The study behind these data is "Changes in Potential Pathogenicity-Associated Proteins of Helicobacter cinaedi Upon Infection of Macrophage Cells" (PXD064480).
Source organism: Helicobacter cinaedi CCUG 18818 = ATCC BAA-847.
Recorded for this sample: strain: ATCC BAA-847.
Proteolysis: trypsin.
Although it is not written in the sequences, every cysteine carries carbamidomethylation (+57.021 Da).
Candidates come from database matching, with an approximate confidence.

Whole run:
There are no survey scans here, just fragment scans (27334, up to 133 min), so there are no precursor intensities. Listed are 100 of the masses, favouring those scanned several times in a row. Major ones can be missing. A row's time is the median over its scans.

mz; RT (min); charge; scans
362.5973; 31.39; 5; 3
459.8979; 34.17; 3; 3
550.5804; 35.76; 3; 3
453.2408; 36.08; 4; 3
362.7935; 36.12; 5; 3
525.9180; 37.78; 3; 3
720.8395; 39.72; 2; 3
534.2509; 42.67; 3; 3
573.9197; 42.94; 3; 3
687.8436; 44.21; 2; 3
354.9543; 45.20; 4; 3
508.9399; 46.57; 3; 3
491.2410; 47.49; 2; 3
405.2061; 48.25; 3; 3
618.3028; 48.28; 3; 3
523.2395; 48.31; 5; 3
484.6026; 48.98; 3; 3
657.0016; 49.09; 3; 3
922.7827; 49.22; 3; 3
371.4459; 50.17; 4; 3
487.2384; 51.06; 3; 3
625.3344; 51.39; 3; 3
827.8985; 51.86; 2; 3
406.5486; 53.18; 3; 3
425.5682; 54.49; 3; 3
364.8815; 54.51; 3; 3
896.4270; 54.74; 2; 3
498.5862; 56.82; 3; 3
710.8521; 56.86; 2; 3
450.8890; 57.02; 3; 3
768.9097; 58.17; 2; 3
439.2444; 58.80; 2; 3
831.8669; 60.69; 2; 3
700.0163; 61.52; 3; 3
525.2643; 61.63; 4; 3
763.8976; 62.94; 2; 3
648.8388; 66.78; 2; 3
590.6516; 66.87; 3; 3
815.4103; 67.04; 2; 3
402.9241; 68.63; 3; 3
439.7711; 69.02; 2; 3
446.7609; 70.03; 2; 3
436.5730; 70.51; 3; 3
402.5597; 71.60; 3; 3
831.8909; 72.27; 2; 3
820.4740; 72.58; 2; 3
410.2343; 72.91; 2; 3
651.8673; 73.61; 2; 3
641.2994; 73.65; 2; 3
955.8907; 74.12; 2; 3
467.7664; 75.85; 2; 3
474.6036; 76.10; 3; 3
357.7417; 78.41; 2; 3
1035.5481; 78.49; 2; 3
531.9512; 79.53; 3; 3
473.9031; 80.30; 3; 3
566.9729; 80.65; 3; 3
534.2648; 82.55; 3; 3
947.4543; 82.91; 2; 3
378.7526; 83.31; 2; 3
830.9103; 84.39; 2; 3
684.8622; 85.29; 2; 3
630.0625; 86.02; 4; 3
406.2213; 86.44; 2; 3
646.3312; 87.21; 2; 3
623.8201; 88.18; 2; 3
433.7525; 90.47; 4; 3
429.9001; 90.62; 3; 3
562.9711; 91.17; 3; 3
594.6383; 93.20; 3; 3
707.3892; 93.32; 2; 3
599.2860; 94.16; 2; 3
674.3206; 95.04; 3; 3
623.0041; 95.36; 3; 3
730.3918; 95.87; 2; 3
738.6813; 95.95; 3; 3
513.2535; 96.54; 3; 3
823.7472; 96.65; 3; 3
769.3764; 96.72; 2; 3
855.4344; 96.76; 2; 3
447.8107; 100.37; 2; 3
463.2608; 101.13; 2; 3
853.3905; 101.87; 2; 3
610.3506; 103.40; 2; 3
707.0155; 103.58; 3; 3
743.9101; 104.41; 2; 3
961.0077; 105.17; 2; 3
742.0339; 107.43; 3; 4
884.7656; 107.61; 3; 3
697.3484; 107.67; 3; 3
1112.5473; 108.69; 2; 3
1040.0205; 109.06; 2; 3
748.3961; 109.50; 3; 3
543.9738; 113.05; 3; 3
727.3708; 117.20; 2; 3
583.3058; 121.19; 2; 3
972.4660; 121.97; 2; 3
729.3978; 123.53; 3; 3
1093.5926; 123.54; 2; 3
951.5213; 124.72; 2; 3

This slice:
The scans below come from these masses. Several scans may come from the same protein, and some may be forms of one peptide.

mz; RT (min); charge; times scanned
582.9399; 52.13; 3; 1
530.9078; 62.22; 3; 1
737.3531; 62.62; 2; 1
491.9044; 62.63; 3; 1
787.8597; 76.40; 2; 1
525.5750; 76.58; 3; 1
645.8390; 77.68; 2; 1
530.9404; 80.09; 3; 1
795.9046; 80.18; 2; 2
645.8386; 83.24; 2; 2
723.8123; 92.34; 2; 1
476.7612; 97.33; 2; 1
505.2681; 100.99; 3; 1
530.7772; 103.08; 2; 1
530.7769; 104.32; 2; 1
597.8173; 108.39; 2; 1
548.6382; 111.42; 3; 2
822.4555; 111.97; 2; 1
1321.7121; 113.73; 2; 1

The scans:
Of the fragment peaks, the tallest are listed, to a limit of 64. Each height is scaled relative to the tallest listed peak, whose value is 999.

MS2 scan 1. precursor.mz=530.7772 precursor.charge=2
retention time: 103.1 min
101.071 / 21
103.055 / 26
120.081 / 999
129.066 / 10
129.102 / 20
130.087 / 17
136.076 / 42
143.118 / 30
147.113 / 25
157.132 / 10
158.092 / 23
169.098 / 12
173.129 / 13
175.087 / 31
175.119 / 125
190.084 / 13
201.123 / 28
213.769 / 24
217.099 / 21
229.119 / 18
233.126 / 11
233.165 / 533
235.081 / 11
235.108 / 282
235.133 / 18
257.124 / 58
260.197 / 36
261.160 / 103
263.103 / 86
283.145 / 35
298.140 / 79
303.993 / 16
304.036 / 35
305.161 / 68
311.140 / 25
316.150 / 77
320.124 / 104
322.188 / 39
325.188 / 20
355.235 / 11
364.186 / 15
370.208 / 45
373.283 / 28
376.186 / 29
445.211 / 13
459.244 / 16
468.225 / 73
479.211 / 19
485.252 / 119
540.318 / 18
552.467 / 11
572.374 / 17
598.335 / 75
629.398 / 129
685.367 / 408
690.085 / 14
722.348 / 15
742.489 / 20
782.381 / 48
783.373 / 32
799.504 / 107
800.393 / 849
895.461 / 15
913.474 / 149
Interpreted peaks: y1 = 175.119 | y2 = 322.188 | y3 = 485.252 | y4 = 598.335 | y5 = 685.367 | y6 = 800.393 | y7 = 913.474 | b2 = 261.160 | b3 = 376.186 | y1-NH3 = 158.092 | y2-NH3 = 305.161 | y3-NH3 = 468.225 | y6-H2O = 782.381 | y6-NH3 = 783.373 | y7-H2O = 895.461 | b4-H2O = 445.211 | a2 = 233.165 | SI-CO internal = 173.129 | SI internal = 201.123 | LD internal = 229.119 | YF-CO internal = 283.145 | LDS-H2O internal = 298.140 | YF internal = 311.140 | LDS internal = 316.150 | SIY internal = 364.186 | DSIY internal = 479.211 | imm. F = 120.081 | imm. Y = 136.076
Interpretation: FLDSIYFR (confidence 0.99)
Source protein: Nitroreductase family protein (HCCG_01408, A0ABN0BBJ2)

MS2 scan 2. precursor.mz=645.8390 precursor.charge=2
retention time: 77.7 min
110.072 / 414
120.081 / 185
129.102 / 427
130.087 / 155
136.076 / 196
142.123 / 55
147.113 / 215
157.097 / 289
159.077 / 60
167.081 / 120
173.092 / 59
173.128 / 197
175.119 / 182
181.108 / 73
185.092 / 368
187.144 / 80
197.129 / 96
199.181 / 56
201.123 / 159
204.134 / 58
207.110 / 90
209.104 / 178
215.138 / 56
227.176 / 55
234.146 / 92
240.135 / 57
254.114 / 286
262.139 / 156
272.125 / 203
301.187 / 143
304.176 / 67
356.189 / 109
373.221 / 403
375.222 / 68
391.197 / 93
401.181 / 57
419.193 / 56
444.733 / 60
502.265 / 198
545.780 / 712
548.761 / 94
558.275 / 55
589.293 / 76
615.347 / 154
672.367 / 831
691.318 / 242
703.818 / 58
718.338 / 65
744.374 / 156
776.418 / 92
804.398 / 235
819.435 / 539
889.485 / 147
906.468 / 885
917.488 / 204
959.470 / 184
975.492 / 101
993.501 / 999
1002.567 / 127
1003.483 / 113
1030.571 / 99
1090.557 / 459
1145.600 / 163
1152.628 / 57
Interpreted peaks: y1 = 175.119 | y3 = 373.221 | y4 = 502.265 | y5 = 615.347 | y6 = 672.367 | y7 = 819.435 | y8 = 906.468 | y9 = 993.501 | y10 = 1090.557 | y10 2+ = 545.780 | y11 2+ = 589.293 | b2 = 201.123 | y3-NH3 = 356.189 | y8-H2O 2+ = 444.733 | y9-H2O = 975.492 | a2 = 173.128 | SP-CO internal = 157.097 | SP-H2O internal = 167.081 | SP internal = 185.092 | SPS-H2O internal = 254.114 | SPS internal = 272.125 | PSSF internal = 419.193 | imm. F = 120.081
Interpretation: LSPSSFGLEPTR (confidence 0.99)
Source protein: Nitroreductase family protein (HCCG_01408, A0ABN0BBJ2)
Likely interfering peptide: RGDFSQILLDK [z=2] - y1 = 147.113 | y2 = 262.139 | y3 = 375.222 | b6 = 691.318 | b7 = 804.398 | b8 = 917.488 | b9 = 1030.571 | b10 = 1145.600

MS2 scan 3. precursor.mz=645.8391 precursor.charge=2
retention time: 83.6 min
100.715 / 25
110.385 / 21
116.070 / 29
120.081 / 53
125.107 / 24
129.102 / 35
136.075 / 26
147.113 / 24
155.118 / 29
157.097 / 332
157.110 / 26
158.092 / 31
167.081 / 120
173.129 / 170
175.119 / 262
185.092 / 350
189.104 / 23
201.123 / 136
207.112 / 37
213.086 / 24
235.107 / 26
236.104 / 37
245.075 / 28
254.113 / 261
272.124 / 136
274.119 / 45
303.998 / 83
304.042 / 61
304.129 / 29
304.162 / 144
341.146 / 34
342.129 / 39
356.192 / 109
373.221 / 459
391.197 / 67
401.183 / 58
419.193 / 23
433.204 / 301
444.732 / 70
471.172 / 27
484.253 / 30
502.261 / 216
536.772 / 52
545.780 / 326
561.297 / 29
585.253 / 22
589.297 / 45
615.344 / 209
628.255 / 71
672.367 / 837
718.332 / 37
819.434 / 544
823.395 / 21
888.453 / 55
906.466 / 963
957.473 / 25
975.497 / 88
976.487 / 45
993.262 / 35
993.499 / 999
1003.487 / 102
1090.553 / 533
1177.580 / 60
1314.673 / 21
The same precursor as scan 2, but 6 min later. Recurring here: that scan's y5, y6, y7, y8, y9, y10, y10 2+ and y11 2+.
Interpreted peaks: y1 = 175.119 | y3 = 373.221 | y4 = 502.261 | y5 = 615.344 | y6 = 672.367 | y7 = 819.434 | y8 = 906.466 | y9 = 993.499 | y10 = 1090.553 | y10 2+ = 545.780 | y11 = 1177.580 | y11 2+ = 589.297 | b2 = 201.123 | y1-NH3 = 158.092 | y3-NH3 = 356.192 | y4-H2O = 484.253 | y8-H2O = 888.453 | y8-H2O 2+ = 444.732 | y9-H2O = 975.497 | y10-H2O 2+ = 536.772 | a2 = 173.129 | SP-CO internal = 157.097 | SP-H2O internal = 167.081 | SP internal = 185.092 | SF-CO internal = 207.112 | SF internal = 235.107 | SPS-H2O internal = 254.113 | SPS internal = 272.124 | PSSF internal = 419.193 | imm. F = 120.081
Interpretation: LSPSSFGLEPTR (confidence 0.99)
Source protein: Nitroreductase family protein (HCCG_01408, A0ABN0BBJ2)

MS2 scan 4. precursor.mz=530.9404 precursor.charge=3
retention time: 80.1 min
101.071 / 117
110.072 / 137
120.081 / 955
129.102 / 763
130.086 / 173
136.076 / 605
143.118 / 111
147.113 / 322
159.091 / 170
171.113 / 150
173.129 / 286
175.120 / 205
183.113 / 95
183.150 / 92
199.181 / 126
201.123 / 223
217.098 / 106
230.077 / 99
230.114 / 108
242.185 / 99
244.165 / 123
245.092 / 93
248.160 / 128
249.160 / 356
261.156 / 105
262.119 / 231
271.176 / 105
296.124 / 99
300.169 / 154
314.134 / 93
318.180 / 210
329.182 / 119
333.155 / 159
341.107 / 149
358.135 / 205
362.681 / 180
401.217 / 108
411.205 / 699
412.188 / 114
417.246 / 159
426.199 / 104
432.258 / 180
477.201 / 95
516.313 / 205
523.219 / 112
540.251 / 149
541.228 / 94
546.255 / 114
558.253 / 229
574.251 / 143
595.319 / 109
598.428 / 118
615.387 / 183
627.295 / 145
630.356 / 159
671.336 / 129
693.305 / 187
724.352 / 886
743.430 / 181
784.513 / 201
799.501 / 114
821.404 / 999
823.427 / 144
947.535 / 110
Interpreted peaks: y1 = 147.113 | y2 = 248.160 | y5 = 627.295 | y6 = 724.352 | y6 2+ = 362.681 | y7 = 821.404 | y7 2+ = 411.205 | b2 = 201.123 | b3 = 329.182 | b5 = 558.253 | b6 = 671.336 | y1-H2O = 129.102 | y1-NH3 = 130.086 | b2-H2O = 183.113 | b4-NH3 = 426.199 | b5-NH3 = 541.228 | a2 = 173.129 | ND internal = 230.077 | PSE-H2O internal = 296.124 | PSE internal = 314.134 | QND internal = 358.135 | PSEY internal = 477.201 | PPSEY internal = 574.251 | imm. Q = 101.071 | imm. Y = 136.076
Interpretation: SLQNDLVPPSEYTK (confidence 0.99)
Source protein: Nitroreductase family protein (HCCG_01408, A0ABN0BBJ2)

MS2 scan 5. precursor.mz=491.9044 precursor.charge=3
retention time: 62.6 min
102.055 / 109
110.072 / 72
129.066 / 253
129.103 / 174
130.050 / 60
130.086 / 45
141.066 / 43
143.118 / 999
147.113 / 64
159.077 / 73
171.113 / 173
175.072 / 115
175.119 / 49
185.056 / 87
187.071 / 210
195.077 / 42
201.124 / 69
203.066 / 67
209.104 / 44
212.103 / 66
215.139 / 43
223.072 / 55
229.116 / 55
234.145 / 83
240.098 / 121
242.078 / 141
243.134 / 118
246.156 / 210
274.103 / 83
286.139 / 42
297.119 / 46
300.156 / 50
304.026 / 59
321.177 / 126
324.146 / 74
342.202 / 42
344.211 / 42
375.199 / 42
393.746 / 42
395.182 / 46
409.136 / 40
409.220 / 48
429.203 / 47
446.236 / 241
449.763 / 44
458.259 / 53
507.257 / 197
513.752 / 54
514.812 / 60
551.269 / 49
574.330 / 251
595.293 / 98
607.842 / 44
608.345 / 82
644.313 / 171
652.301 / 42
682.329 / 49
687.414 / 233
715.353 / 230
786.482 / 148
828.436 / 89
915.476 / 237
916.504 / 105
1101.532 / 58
Interpreted peaks: y1 = 147.113 | y2 = 234.145 | y3 = 321.177 | y4 = 507.257 | y5 = 644.313 | y6 = 715.353 | y7 = 828.436 | y8 = 915.476 | y10 = 1101.532 | y10 2+ = 551.269 | y12 2+ = 652.301 | b2 = 171.113 | b3 = 286.139 | y1-H2O = 129.103 | y1-NH3 = 130.086 | y9-H2O 2+ = 513.752 | a2 = 143.118 | SGE internal = 274.103 | AHW internal = 395.182 | SLAH internal = 409.220 | imm. E = 102.055 | imm. H = 110.072
Interpretation: GLDSGESLAHWSSK (confidence 0.99)
Source protein: Nitroreductase family protein (HCCG_01408, A0ABN0BBJ2)
Likely interfering peptide: EQGELEVLKAEAR [z=3] - y1 = 175.119 | y2 = 246.156 | y3 = 375.199 | y4 = 446.236 | y5 = 574.330 | y6 = 687.414 | y7 = 786.482

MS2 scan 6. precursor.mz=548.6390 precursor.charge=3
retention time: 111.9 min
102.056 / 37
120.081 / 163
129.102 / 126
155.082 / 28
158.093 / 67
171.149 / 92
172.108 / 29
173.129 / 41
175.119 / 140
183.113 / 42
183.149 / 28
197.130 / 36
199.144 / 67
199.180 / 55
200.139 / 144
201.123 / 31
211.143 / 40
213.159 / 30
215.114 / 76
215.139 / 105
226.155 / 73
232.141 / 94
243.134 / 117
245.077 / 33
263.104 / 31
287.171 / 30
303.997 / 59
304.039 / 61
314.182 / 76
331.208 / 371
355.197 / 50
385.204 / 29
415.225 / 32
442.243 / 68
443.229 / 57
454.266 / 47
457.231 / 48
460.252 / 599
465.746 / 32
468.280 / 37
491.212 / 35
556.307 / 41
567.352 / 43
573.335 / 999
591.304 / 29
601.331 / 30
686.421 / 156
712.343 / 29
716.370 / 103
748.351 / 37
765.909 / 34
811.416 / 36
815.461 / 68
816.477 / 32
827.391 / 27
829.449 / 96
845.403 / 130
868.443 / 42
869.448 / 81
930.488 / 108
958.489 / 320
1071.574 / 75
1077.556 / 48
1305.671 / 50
Interpreted peaks: y1 = 175.119 | y2 = 232.141 | y3 = 331.208 | y4 = 460.252 | y5 = 573.335 | y5 2+ = 287.171 | y6 = 686.421 | y7 = 815.461 | y8 = 930.488 | y8 2+ = 465.746 | y9 = 1077.556 | y11 = 1305.671 | y13 2+ = 765.909 | b2 = 211.143 | b4 = 468.280 | b5 = 567.352 | b7 = 829.449 | b7 2+ = 415.225 | b8 = 958.489 | b9 = 1071.574 | y1-NH3 = 158.093 | y2-NH3 = 215.114 | y3-NH3 = 314.182 | y4-H2O = 442.243 | y4-NH3 = 443.229 | y5-NH3 = 556.307 | y8-NH3 2+ = 457.231 | a2 = 183.149 | EI-CO internal = 215.139 | PK internal = 226.155 | EI internal = 243.134 | DE internal = 245.077 | FD internal = 263.104 | PKE internal = 355.197 | PKEV internal = 454.266 | EVFD internal = 491.212 | PKEVF internal = 601.331 | imm. E = 102.056 | imm. F = 120.081
Interpretation: IPKEVFDEILEVGR (confidence 0.99)
Source protein: Nitroreductase family protein (HCCG_01408, A0ABN0BBJ2)

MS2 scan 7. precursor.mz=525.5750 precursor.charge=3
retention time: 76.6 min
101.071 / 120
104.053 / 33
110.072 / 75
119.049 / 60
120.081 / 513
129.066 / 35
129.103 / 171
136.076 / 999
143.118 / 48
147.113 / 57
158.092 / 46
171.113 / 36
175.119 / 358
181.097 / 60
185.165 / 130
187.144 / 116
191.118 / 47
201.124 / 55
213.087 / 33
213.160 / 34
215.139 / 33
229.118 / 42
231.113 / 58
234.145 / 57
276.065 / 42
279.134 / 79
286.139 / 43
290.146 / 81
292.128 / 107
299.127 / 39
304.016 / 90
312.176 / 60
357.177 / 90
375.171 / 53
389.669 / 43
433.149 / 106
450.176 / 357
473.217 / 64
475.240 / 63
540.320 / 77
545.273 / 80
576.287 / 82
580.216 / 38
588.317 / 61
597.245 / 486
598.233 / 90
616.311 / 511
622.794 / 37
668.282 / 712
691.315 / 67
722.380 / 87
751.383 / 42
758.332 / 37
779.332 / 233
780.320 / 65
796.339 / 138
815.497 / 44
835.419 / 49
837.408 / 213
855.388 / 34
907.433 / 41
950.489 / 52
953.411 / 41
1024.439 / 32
Interpreted peaks: y1 = 175.119 | y2 = 290.146 | y3 = 450.176 | y4 = 597.245 | y4 2+ = 299.127 | y5 = 668.282 | y6 = 796.339 | b3 = 375.171 | b5 = 545.273 | b6 = 616.311 | b8 = 907.433 | y1-NH3 = 158.092 | y3-NH3 = 433.149 | y4-NH3 = 580.216 | y6-H2O 2+ = 389.669 | a6 = 588.317 | GA internal = 129.066 | LG-CO internal = 143.118 | LG internal = 171.113 | DL-CO internal = 201.124 | DL internal = 229.118 | CD internal = 276.065 | DLG internal = 286.139 | YQ internal = 292.128 | DLGA internal = 357.177 | imm. Q = 101.071 | imm. M = 104.053 | imm. F = 120.081 | imm. Y = 136.076
Interpretation: KMDLGAYQAFCDR (confidence 0.99)
Source protein: Nitroreductase family protein (HCCG_01408, A0ABN0BBJ2)
Likely interfering peptide: QFGLGHAHDLADFDTYHR [z=4] - y2 = 312.176 | y3 = 475.240 | y4 = 576.287 | y5 = 691.315 | y7 = 953.411

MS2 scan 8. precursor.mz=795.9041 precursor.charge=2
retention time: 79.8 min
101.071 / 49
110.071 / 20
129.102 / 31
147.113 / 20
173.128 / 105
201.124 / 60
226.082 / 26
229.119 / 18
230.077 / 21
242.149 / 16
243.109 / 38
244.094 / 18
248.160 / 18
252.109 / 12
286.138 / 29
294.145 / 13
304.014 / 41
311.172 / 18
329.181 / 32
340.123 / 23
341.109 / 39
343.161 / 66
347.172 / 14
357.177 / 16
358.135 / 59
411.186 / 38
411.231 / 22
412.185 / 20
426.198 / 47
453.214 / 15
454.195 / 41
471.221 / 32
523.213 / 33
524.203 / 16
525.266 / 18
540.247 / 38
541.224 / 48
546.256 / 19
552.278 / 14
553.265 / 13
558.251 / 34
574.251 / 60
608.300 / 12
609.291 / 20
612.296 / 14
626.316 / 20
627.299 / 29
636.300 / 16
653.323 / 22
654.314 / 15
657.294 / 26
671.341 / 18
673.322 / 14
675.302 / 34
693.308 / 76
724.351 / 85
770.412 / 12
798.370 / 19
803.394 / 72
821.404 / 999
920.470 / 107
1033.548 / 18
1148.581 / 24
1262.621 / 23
Same neutral mass as scan 4, at another charge and at about the same time. The peaks in common include scan 4's b3, b5, b6, y1, y2, y5, y6 and y7.
Interpreted peaks: y1 = 147.113 | y2 = 248.160 | y5 = 627.299 | y6 = 724.351 | y7 = 821.404 | y8 = 920.470 | y9 = 1033.548 | y10 = 1148.581 | y11 = 1262.621 | b2 = 201.124 | b3 = 329.181 | b5 = 558.251 | b6 = 671.341 | b7 = 770.412 | y1-H2O = 129.102 | y5-H2O = 609.291 | y7-H2O = 803.394 | b3-H2O = 311.172 | b4-NH3 = 426.198 | b5-H2O = 540.247 | b5-NH3 = 541.224 | b6-H2O = 653.323 | b6-NH3 = 654.314 | a2 = 173.128 | DL internal = 229.119 | ND internal = 230.077 | LQ internal = 242.149 | QN internal = 243.109 | NDL internal = 343.161 | QND internal = 358.135 | PPSE internal = 411.186 | LQND internal = 471.221 | PPSEY internal = 574.251 | PPSEYT internal = 675.302 | imm. Q = 101.071
Interpretation: SLQNDLVPPSEYTK (confidence 0.99)
Source protein: Nitroreductase family protein (HCCG_01408, A0ABN0BBJ2)

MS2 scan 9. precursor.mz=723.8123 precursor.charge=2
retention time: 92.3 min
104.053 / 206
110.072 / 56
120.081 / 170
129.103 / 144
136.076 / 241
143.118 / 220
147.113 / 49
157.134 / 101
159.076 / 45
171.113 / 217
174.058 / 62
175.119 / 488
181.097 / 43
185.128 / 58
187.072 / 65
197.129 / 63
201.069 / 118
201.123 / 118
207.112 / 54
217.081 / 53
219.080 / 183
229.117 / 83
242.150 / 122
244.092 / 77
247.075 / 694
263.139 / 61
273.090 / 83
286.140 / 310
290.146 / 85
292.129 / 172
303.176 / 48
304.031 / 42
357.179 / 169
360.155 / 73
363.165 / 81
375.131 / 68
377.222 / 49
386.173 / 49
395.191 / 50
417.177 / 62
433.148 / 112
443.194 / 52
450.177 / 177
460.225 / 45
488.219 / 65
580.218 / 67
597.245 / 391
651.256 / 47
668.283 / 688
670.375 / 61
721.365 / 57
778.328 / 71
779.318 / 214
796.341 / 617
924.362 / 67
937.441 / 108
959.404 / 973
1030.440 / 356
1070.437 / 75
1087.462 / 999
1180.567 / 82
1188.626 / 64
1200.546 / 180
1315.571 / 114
Compared with scan 7, the neutral mass is about 128.09 Da lighter. Recurring here: scan 7's y1, y2, y3, y4, y5 and y6. Moved by the same mass: that scan's b3 to 247.075 (b2 here), b5 to 417.177 (b4 here), b6 to 488.219 (b5 here).
Interpreted peaks: y1 = 175.119 | y2 = 290.146 | y3 = 450.177 | y4 = 597.245 | y5 = 668.283 | y6 = 796.341 | y7 = 959.404 | y8 = 1030.440 | y9 = 1087.462 | y10 = 1200.546 | y11 = 1315.571 | b2 = 247.075 | b3 = 360.155 | b4 = 417.177 | b5 = 488.219 | y3-NH3 = 433.148 | y4-NH3 = 580.218 | y5-NH3 = 651.256 | y6-H2O = 778.328 | y6-NH3 = 779.318 | y9-NH3 = 1070.437 | a2 = 219.080 | a5 = 460.225 | LG-CO internal = 143.118 | LG internal = 171.113 | DL-CO internal = 201.123 | DL internal = 229.117 | LGA internal = 242.150 | DLG internal = 286.140 | YQ internal = 292.129 | DLGA internal = 357.179 | AYQ internal = 363.165 | imm. M = 104.053 | imm. F = 120.081 | imm. Y = 136.076
Interpretation: MDLGAYQAFCDR (confidence 0.99)
Source protein: Nitroreductase family protein (HCCG_01408, A0ABN0BBJ2)

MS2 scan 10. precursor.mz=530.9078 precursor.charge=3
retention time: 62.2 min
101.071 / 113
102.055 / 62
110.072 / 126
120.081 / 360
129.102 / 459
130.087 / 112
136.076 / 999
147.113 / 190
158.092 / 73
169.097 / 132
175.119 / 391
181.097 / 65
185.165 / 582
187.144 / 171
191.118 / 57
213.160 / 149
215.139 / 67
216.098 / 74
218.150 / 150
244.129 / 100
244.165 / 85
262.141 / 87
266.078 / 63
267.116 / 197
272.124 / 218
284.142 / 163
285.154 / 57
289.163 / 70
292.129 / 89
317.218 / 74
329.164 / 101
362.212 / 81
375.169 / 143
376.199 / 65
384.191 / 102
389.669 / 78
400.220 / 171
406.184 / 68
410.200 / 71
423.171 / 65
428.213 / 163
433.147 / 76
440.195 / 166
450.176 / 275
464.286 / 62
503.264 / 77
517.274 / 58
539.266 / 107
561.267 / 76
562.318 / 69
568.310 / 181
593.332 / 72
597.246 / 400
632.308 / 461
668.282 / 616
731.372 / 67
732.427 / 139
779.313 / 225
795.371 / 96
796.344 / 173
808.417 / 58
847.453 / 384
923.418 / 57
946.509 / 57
Compared with scan 7, this peptide measures about 16.00 Da heavier. The peaks in common include scan 7's y1, y3, y4, y5 and y6. Moved by the same mass: that scan's b5 to 561.267, b6 to 632.308.
Interpreted peaks: y1 = 175.119 | y3 = 450.176 | y4 = 597.246 | y5 = 668.282 | y6 = 796.344 | b5 = 561.267 | b6 = 632.308 | b7 = 795.371 | y1-NH3 = 158.092 | y3-NH3 = 433.147 | y6-NH3 = 779.313 | b6-CH4SO = 568.310 | b7-CH4SO = 731.372 | YQ internal = 292.129 | imm. Q = 101.071 | imm. F = 120.081 | imm. Y = 136.076
Interpretation: KM(+15.99)DLGAYQAFCDR (confidence 0.99)
Source protein: Nitroreductase family protein (HCCG_01408, A0ABN0BBJ2)

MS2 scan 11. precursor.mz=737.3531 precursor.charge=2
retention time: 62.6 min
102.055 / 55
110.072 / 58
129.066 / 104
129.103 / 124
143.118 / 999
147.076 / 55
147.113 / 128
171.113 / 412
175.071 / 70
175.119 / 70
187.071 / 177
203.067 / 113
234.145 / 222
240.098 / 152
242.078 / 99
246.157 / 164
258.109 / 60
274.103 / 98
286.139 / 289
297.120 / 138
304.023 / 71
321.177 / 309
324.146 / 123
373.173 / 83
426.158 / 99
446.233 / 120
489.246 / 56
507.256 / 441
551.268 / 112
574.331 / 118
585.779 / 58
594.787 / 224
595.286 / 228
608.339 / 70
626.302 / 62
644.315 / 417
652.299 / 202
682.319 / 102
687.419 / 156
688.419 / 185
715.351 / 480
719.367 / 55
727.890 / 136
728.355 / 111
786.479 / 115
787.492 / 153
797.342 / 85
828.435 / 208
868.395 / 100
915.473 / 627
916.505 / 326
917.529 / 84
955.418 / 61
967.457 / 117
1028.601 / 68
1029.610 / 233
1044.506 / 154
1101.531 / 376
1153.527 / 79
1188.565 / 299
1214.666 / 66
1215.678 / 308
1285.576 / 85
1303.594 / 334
Same neutral mass as scan 5, at another charge and at about the same time. The peaks in common include that scan's y4, y5, y6, y7, y8, y10, y10 2+ and y12 2+.
Interpreted peaks: y1 = 147.113 | y2 = 234.145 | y3 = 321.177 | y4 = 507.256 | y5 = 644.315 | y6 = 715.351 | y7 = 828.435 | y8 = 915.473 | y9 = 1044.506 | y10 = 1101.531 | y10 2+ = 551.268 | y11 = 1188.565 | y11 2+ = 594.787 | y12 = 1303.594 | y12 2+ = 652.299 | b2 = 171.113 | b3 = 286.139 | b4 = 373.173 | b10 = 967.457 | b11 = 1153.527 | y1-H2O = 129.103 | y4-H2O = 489.246 | y5-H2O = 626.302 | y11-H2O 2+ = 585.779 | y12-H2O = 1285.576 | a2 = 143.118 | SS-CO internal = 147.076 | SS internal = 175.071 | GE internal = 187.071 | DS internal = 203.067 | SGE internal = 274.103 | HW internal = 324.146 | imm. E = 102.055 | imm. H = 110.072 | y11 2+ iso1 = 595.286
Interpretation: GLDSGESLAHWSSK (confidence 0.99)
Source protein: Nitroreductase family protein (HCCG_01408, A0ABN0BBJ2)

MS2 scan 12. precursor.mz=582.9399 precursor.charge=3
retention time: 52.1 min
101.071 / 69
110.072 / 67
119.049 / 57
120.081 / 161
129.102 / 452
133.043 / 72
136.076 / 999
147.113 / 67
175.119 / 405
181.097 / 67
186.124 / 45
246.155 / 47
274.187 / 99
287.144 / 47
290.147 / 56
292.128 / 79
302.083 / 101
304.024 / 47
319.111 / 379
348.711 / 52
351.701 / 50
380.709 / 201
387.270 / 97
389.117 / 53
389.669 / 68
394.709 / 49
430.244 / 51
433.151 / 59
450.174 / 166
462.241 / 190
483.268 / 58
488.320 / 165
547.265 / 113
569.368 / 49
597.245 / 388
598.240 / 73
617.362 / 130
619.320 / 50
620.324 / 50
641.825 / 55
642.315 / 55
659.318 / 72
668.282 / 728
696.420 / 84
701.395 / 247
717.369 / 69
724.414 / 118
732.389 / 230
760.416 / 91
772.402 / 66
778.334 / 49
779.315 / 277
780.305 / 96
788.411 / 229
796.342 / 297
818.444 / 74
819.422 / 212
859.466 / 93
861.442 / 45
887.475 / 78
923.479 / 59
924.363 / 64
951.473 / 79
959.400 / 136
Compared with scan 10, this peptide measures about 156.10 Da heavier. Recurring here: scan 10's y1, y3, y4, y5 and y6. Shifted by that mass: scan 10's b5 to 717.369 (b6 here), b6 to 788.411 (b7 here), b7 to 951.473 (b8 here).
Interpreted peaks: y1 = 175.119 | y2 = 290.147 | y3 = 450.174 | y4 = 597.245 | y5 = 668.282 | y6 = 796.342 | y7 = 959.400 | b4 = 547.265 | b6 = 717.369 | b7 = 788.411 | b7 2+ = 394.709 | b8 = 951.473 | y3-NH3 = 433.151 | y6-H2O = 778.334 | y6-NH3 = 779.315 | y6-H2O 2+ = 389.669 | b4-CH4SO = 483.268 | b7-CH4SO = 724.414 | b8-CH4SO = 887.475 | a7 = 760.416 | a8 = 923.479 | YQ internal = 292.128 | imm. Q = 101.071 | imm. F = 120.081 | imm. C(cam) = 133.043 | imm. Y = 136.076
Interpretation: RKM(+15.99)DLGAYQAFCDR (confidence 0.99)
Source protein: Nitroreductase family protein (HCCG_01408, A0ABN0BBJ2)

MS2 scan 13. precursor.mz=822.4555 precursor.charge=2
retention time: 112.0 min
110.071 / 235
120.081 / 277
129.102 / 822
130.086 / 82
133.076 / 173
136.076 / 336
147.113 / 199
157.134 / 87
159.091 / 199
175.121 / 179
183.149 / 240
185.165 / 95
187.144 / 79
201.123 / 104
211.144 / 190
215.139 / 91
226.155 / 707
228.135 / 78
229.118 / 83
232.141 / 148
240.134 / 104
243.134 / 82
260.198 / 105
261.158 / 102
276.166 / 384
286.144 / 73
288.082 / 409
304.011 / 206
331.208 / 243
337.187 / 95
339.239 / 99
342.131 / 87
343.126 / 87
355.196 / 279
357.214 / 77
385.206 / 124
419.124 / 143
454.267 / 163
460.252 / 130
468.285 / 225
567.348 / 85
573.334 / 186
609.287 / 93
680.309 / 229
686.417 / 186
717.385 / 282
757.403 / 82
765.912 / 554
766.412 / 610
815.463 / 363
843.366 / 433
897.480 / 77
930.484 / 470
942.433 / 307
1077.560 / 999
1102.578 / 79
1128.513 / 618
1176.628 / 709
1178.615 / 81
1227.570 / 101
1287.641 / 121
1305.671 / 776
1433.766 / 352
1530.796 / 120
The same neutral mass as scan 6, at another charge and at about the same time. Recurring here: scan 6's y4, y5, y6, y7, y8, y9, y11 and y13 2+.
Interpreted peaks: y1 = 175.121 | y2 = 232.141 | y3 = 331.208 | y4 = 460.252 | y5 = 573.334 | y6 = 686.417 | y7 = 815.463 | y8 = 930.484 | y9 = 1077.560 | y10 = 1176.628 | y11 = 1305.671 | y12 = 1433.766 | y12 2+ = 717.385 | y13 2+ = 765.912 | b2 = 211.144 | b3 = 339.239 | b4 = 468.285 | b5 = 567.348 | y13-NH3 2+ = 757.403 | a2 = 183.149 | EV-CO internal = 201.123 | EI-CO internal = 215.139 | PK internal = 226.155 | EV internal = 229.118 | EI internal = 243.134 | PKE-H2O internal = 337.187 | PKE internal = 355.196 | KEV internal = 357.214 | PKEV internal = 454.267 | imm. F = 120.081 | y13 2+ iso1 = 766.412
Interpretation: IPKEVFDEILEVGR (confidence 0.99)
Source protein: Nitroreductase family protein (HCCG_01408, A0ABN0BBJ2)

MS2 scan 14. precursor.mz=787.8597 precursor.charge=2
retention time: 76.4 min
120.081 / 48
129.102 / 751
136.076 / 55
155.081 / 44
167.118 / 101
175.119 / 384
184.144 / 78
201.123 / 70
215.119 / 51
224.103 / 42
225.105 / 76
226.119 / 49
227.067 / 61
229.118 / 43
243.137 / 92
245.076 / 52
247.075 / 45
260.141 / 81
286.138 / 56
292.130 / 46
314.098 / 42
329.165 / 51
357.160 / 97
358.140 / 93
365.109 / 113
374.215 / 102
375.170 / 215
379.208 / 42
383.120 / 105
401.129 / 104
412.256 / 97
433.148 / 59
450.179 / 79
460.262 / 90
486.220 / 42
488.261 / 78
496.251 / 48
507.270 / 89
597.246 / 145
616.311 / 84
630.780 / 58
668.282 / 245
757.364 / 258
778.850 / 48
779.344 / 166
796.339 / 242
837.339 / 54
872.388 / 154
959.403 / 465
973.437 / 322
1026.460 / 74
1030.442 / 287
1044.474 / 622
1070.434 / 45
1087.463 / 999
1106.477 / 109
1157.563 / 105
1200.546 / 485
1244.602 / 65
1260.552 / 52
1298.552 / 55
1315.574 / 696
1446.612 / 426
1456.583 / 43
The same neutral mass as scan 7, in a different charge state and at about the same time. The peaks in common include that scan's b3, b6, y1, y3, y4, y5 and y6.
Interpreted peaks: y1 = 175.119 | y3 = 450.179 | y4 = 597.246 | y5 = 668.282 | y6 = 796.339 | y7 = 959.403 | y8 = 1030.442 | y9 = 1087.463 | y10 = 1200.546 | y11 = 1315.574 | y12 = 1446.612 | b2 = 260.141 | b3 = 375.170 | b6 = 616.311 | y3-NH3 = 433.148 | y9-NH3 = 1070.434 | y11-NH3 = 1298.552 | b3-H2O = 357.160 | b3-NH3 = 358.140 | prec-H2O 2+ = 778.850 | prec-NH3 2+ = 779.344 | DL-CO internal = 201.123 | DL internal = 229.118 | MD internal = 247.075 | DLG internal = 286.138 | YQ internal = 292.130 | imm. F = 120.081 | imm. Y = 136.076
Interpretation: KMDLGAYQAFCDR (confidence 0.99)
Source protein: Nitroreductase family protein (HCCG_01408, A0ABN0BBJ2)
Likely interfering peptide: EDSSIATDSYGAFGR [z=2] - b2 = 245.076 | y3 = 379.208 | y5 = 507.270 | y7 = 757.364 | y8 = 872.388 | y9 = 973.437 | y10 = 1044.474 | y11 = 1157.563

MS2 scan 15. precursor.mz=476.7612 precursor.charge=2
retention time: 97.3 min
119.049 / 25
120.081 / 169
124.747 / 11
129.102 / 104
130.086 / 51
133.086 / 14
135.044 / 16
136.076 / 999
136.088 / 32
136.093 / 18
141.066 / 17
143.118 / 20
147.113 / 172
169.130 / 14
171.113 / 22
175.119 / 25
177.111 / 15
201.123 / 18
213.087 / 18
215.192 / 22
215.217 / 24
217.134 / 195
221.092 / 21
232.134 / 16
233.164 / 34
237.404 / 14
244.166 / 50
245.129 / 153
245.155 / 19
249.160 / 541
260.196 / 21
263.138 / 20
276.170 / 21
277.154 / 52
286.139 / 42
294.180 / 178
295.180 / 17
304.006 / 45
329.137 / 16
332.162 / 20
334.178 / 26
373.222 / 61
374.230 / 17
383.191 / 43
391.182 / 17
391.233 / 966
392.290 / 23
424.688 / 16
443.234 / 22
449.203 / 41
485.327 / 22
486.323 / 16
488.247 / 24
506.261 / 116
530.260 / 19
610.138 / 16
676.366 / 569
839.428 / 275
Interpreted peaks: y1 = 147.113 | y2 = 294.180 | y3 = 391.233 | y4 = 506.261 | y6 = 676.366 | y7 = 839.428 | b2 = 277.154 | b3 = 334.178 | y1-H2O = 129.102 | y1-NH3 = 130.086 | y2-H2O = 276.170 | y3-H2O = 373.222 | y4-H2O = 488.247 | a2 = 249.160 | GL-CO internal = 143.118 | GL internal = 171.113 | DP internal = 213.087 | PF-CO internal = 217.134 | YG internal = 221.092 | PF internal = 245.129 | GLD internal = 286.139 | GLDP internal = 383.191 | YGLD internal = 449.203 | imm. F = 120.081 | imm. Y = 136.076
Interpretation: LYGLDPFK (confidence 0.99)
Source protein: Nitroreductase family protein (HCCG_01408, A0ABN0BBJ2)

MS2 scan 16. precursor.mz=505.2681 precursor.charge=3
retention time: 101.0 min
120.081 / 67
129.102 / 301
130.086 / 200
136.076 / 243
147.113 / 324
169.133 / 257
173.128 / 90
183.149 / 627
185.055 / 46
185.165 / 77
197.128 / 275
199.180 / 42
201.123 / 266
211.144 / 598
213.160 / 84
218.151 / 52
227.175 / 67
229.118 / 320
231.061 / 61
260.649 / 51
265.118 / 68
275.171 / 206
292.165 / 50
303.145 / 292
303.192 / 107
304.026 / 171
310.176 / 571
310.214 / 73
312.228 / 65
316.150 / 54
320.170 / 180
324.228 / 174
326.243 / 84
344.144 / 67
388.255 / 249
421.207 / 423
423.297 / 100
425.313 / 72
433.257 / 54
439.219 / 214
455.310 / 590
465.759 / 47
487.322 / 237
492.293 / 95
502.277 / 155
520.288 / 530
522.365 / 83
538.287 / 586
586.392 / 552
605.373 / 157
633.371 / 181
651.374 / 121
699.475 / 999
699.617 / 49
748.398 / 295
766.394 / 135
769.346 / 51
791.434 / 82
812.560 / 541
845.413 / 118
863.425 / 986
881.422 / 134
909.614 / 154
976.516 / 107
Interpreted peaks: y1 = 147.113 | y2 = 310.176 | y3 = 439.219 | y4 = 538.287 | y5 = 651.374 | y6 = 766.394 | y7 = 881.422 | b2 = 320.170 | b3 = 433.257 | b4 = 520.288 | b4 2+ = 260.649 | b5 = 633.371 | b6 = 748.398 | b7 = 863.425 | b8 = 976.516 | y1-H2O = 129.102 | y1-NH3 = 130.086 | y2-H2O = 292.165 | y3-H2O = 421.207 | b2-NH3 = 303.145 | b4-H2O = 502.277 | b7-H2O = 845.413 | a4 = 492.293 | a5 = 605.373 | IS-CO internal = 173.128 | LV-CO internal = 185.165 | IS internal = 201.123 | LV internal = 213.160 | LD internal = 229.118 | DD internal = 231.061 | SLD internal = 316.150 | LDD internal = 344.144 | imm. Y = 136.076
Interpretation: YRISLDDLVEYK (confidence 0.99)
Source protein: Nitroreductase family protein (HCCG_01408, A0ABN0BBJ2)
Likely interfering peptide: VPLIVVIGAK [z=2] - b2 = 197.128 | y2 = 218.151 | y3 = 275.171 | b3 = 310.214 | y4 = 388.255 | b4 = 423.297 | y5 = 487.322 | b5 = 522.365 | y6 = 586.392 | y7 = 699.475 | y8 = 812.560 | y9 = 909.614

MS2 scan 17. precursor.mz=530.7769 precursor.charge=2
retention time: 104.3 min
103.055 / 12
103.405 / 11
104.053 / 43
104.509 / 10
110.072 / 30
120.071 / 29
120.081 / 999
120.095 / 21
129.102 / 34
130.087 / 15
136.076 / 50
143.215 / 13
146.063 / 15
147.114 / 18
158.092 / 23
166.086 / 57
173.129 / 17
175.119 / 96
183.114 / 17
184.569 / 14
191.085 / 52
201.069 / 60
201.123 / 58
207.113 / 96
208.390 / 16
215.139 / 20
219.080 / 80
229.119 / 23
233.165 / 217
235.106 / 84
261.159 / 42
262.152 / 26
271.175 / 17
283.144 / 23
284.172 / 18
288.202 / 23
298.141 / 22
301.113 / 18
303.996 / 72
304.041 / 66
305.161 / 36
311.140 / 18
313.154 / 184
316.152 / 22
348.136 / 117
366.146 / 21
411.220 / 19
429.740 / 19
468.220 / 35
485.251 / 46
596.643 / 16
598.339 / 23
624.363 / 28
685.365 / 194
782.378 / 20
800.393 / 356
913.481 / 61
The same precursor as scan 1. Recurring here: scan 1's b2, y1, y3, y4, y5, y6 and y7.
Interpreted peaks: y1 = 175.119 | y3 = 485.251 | y4 = 598.339 | y5 = 685.365 | y6 = 800.393 | y7 = 913.481 | b2 = 261.159 | y1-NH3 = 158.092 | y2-NH3 = 305.161 | y3-NH3 = 468.220 | y6-H2O = 782.378 | a2 = 233.165 | SI-CO internal = 173.129 | SI-H2O internal = 183.114 | SI internal = 201.123 | LD internal = 229.119 | YF-CO internal = 283.144 | LDS-H2O internal = 298.141 | YF internal = 311.140 | LDS internal = 316.152 | imm. F = 120.081 | imm. Y = 136.076
Interpretation: FLDSIYFR (confidence 0.99)
Source protein: Nitroreductase family protein (HCCG_01408, A0ABN0BBJ2)

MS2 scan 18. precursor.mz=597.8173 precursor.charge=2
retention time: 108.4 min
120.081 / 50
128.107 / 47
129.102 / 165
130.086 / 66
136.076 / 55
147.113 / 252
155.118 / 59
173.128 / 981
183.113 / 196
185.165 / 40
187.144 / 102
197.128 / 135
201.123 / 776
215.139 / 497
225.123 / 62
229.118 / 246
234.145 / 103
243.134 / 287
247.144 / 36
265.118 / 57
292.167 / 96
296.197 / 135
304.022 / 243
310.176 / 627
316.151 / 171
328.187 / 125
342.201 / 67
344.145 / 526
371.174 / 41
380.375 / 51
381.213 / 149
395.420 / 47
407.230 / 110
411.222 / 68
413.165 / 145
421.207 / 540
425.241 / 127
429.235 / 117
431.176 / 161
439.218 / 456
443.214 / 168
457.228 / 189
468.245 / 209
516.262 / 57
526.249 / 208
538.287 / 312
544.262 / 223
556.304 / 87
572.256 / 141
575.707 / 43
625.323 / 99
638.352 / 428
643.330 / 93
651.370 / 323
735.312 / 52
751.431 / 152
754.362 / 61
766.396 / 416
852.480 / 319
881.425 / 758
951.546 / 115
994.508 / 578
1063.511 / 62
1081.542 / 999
Compared with scan 16, the neutral mass is about 319.16 Da lighter. The peaks in common include scan 16's y1, y2, y3, y4, y5, y6 and y7. Shifted by that mass: scan 16's b4 to 201.123 (b2 here), b6 to 429.235 (b4 here), b7 to 544.262 (b5 here).
Interpreted peaks: y1 = 147.113 | y2 = 310.176 | y3 = 439.218 | y4 = 538.287 | y5 = 651.370 | y6 = 766.396 | y7 = 881.425 | y8 = 994.508 | y9 = 1081.542 | b2 = 201.123 | b4 = 429.235 | b5 = 544.262 | y1-H2O = 129.102 | y1-NH3 = 130.086 | y2-H2O = 292.167 | y3-H2O = 421.207 | b2-H2O = 183.113 | b3-H2O = 296.197 | b4-H2O = 411.222 | b5-H2O = 526.249 | a2 = 173.128 | LD internal = 229.118 | SLD internal = 316.151 | DLV internal = 328.187 | LVE internal = 342.201 | LDD internal = 344.145 | SLDD internal = 431.176 | DDLV internal = 443.214 | LDDL internal = 457.228 | imm. Y = 136.076
Interpretation: ISLDDLVEYK (confidence 0.99)
Source protein: Nitroreductase family protein (HCCG_01408, A0ABN0BBJ2)

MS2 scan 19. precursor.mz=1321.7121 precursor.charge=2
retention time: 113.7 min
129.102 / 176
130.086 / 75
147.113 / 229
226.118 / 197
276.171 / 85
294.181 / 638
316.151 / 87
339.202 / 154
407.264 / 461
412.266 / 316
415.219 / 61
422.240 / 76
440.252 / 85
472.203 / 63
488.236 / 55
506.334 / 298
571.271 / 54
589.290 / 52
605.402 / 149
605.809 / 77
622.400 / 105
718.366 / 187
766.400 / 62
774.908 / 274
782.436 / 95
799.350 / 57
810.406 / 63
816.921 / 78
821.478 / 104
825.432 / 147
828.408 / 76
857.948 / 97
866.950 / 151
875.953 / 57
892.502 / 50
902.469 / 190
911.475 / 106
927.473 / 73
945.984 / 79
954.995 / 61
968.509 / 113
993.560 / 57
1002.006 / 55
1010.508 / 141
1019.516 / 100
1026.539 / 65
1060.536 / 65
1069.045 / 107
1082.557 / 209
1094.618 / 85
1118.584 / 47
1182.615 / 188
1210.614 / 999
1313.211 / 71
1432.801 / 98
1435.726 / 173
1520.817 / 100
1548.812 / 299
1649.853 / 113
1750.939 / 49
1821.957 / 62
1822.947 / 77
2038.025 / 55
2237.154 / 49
Interpreted peaks: y1 = 147.113 | y2 = 294.181 | y3 = 407.264 | y4 = 506.334 | y5 = 605.402 | y7 = 821.478 | y9 = 993.560 | y10 = 1094.618 | y13 = 1432.801 | b4 = 412.266 | b6 = 622.400 | b7 = 782.436 | b8 = 968.509 | b9 = 1082.557 | b10 = 1210.614 | b12 = 1435.726 | b12 2+ = 718.366 | b13 = 1548.812 | b13 2+ = 774.908 | b14 = 1649.853 | b14 2+ = 825.432 | b15 2+ = 875.953 | b16 = 1821.957 | b16 2+ = 911.475 | b17 2+ = 954.995 | b18 = 2038.025 | b18 2+ = 1019.516 | b19 2+ = 1069.045 | b20 2+ = 1118.584 | y1-H2O = 129.102 | y1-NH3 = 130.086 | y2-H2O = 276.171 | y17-H2O 2+ = 1002.006 | b13-NH3 2+ = 766.400 | b14-NH3 2+ = 816.921 | b15-H2O 2+ = 866.950 | b16-H2O 2+ = 902.469 | b17-H2O 2+ = 945.984 | b18-H2O 2+ = 1010.508 | b19-NH3 2+ = 1060.536 | a10 = 1182.615 | a13 = 1520.817 | QP internal = 226.118 | SEV internal = 316.151 | PQI internal = 339.202 | SEVV internal = 415.219 | PQIT internal = 440.252 | PLCWNQ internal = 799.350 | b16 iso1 = 1822.947
Interpretation: AALRPLCWNQPQITTASEVVIFK (confidence 0.99)
Source protein: Nitroreductase family protein (HCCG_01408, A0ABN0BBJ2)

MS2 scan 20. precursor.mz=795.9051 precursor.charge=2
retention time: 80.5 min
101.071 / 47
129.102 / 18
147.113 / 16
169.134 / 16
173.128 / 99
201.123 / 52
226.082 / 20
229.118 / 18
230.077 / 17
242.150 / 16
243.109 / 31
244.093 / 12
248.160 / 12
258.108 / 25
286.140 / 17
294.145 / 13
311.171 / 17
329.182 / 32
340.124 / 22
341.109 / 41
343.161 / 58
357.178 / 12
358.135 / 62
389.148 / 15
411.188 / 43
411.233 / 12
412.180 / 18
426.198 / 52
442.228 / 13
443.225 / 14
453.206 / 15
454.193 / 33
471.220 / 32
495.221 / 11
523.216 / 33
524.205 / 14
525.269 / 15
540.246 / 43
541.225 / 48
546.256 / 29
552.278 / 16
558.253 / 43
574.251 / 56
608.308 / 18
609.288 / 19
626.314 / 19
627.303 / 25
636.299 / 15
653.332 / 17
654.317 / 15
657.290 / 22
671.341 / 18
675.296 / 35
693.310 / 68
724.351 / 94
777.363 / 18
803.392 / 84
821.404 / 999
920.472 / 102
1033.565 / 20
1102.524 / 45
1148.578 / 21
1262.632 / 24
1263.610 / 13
Same precursor as scan 8. Recurring here: that scan's y2, y5, y6, y7, y8, y9, y10 and y11.
Interpreted peaks: y1 = 147.113 | y2 = 248.160 | y5 = 627.303 | y6 = 724.351 | y7 = 821.404 | y8 = 920.472 | y9 = 1033.565 | y10 = 1148.578 | y11 = 1262.632 | b2 = 201.123 | b3 = 329.182 | b4 = 443.225 | b5 = 558.253 | b6 = 671.341 | y1-H2O = 129.102 | y5-H2O = 609.288 | y7-H2O = 803.392 | b3-H2O = 311.171 | b4-NH3 = 426.198 | b5-H2O = 540.246 | b5-NH3 = 541.225 | b6-H2O = 653.332 | a2 = 173.128 | DL internal = 229.118 | ND internal = 230.077 | LQ internal = 242.150 | QN internal = 243.109 | NDL internal = 343.161 | QND internal = 358.135 | PPSE internal = 411.188 | NDLV internal = 442.228 | LQND internal = 471.220 | PPSEY internal = 574.251 | PPSEYT internal = 675.296 | imm. Q = 101.071
Interpretation: SLQNDLVPPSEYTK (confidence 0.99)
Source protein: Nitroreductase family protein (HCCG_01408, A0ABN0BBJ2)

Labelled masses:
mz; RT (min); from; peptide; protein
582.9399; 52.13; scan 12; RKM(+15.99)DLGAYQAFCDR; Nitroreductase family protein (A0ABN0BBJ2)
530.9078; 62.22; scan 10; KM(+15.99)DLGAYQAFCDR; Nitroreductase family protein (A0ABN0BBJ2)
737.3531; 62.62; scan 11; GLDSGESLAHWSSK; Nitroreductase family protein (A0ABN0BBJ2)
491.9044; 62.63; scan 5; GLDSGESLAHWSSK; Nitroreductase family protein (A0ABN0BBJ2)
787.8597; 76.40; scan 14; KMDLGAYQAFCDR; Nitroreductase family protein (A0ABN0BBJ2)
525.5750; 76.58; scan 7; KMDLGAYQAFCDR; Nitroreductase family protein (A0ABN0BBJ2)
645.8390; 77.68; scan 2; LSPSSFGLEPTR; Nitroreductase family protein (A0ABN0BBJ2)
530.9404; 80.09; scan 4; SLQNDLVPPSEYTK; Nitroreductase family protein (A0ABN0BBJ2)
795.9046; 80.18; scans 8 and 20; SLQNDLVPPSEYTK; Nitroreductase family protein (A0ABN0BBJ2)
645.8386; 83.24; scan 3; LSPSSFGLEPTR; Nitroreductase family protein (A0ABN0BBJ2)
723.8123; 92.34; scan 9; MDLGAYQAFCDR; Nitroreductase family protein (A0ABN0BBJ2)
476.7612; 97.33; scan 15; LYGLDPFK; Nitroreductase family protein (A0ABN0BBJ2)
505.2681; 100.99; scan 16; YRISLDDLVEYK; Nitroreductase family protein (A0ABN0BBJ2)
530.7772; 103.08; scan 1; FLDSIYFR; Nitroreductase family protein (A0ABN0BBJ2)
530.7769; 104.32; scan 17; FLDSIYFR; Nitroreductase family protein (A0ABN0BBJ2)
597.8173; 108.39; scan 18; ISLDDLVEYK; Nitroreductase family protein (A0ABN0BBJ2)
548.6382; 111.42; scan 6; IPKEVFDEILEVGR; Nitroreductase family protein (A0ABN0BBJ2)
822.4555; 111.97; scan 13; IPKEVFDEILEVGR; Nitroreductase family protein (A0ABN0BBJ2)
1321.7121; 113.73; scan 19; AALRPLCWNQPQITTASEVVIFK; Nitroreductase family protein (A0ABN0BBJ2)

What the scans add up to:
- Scans 1, 2, 3, 4, 5, 6, 7, 8, 9, 10, 11, 12, 13, 14, 15, 16, 17, 18, 19 and 20: 12 peptides of Nitroreductase family protein (HCCG_01408, A0ABN0BBJ2). These scans cover residues 5-12, 24-49, 60-96, 102-115, 124-137, 171-178 and 198-209 of its 209 residues.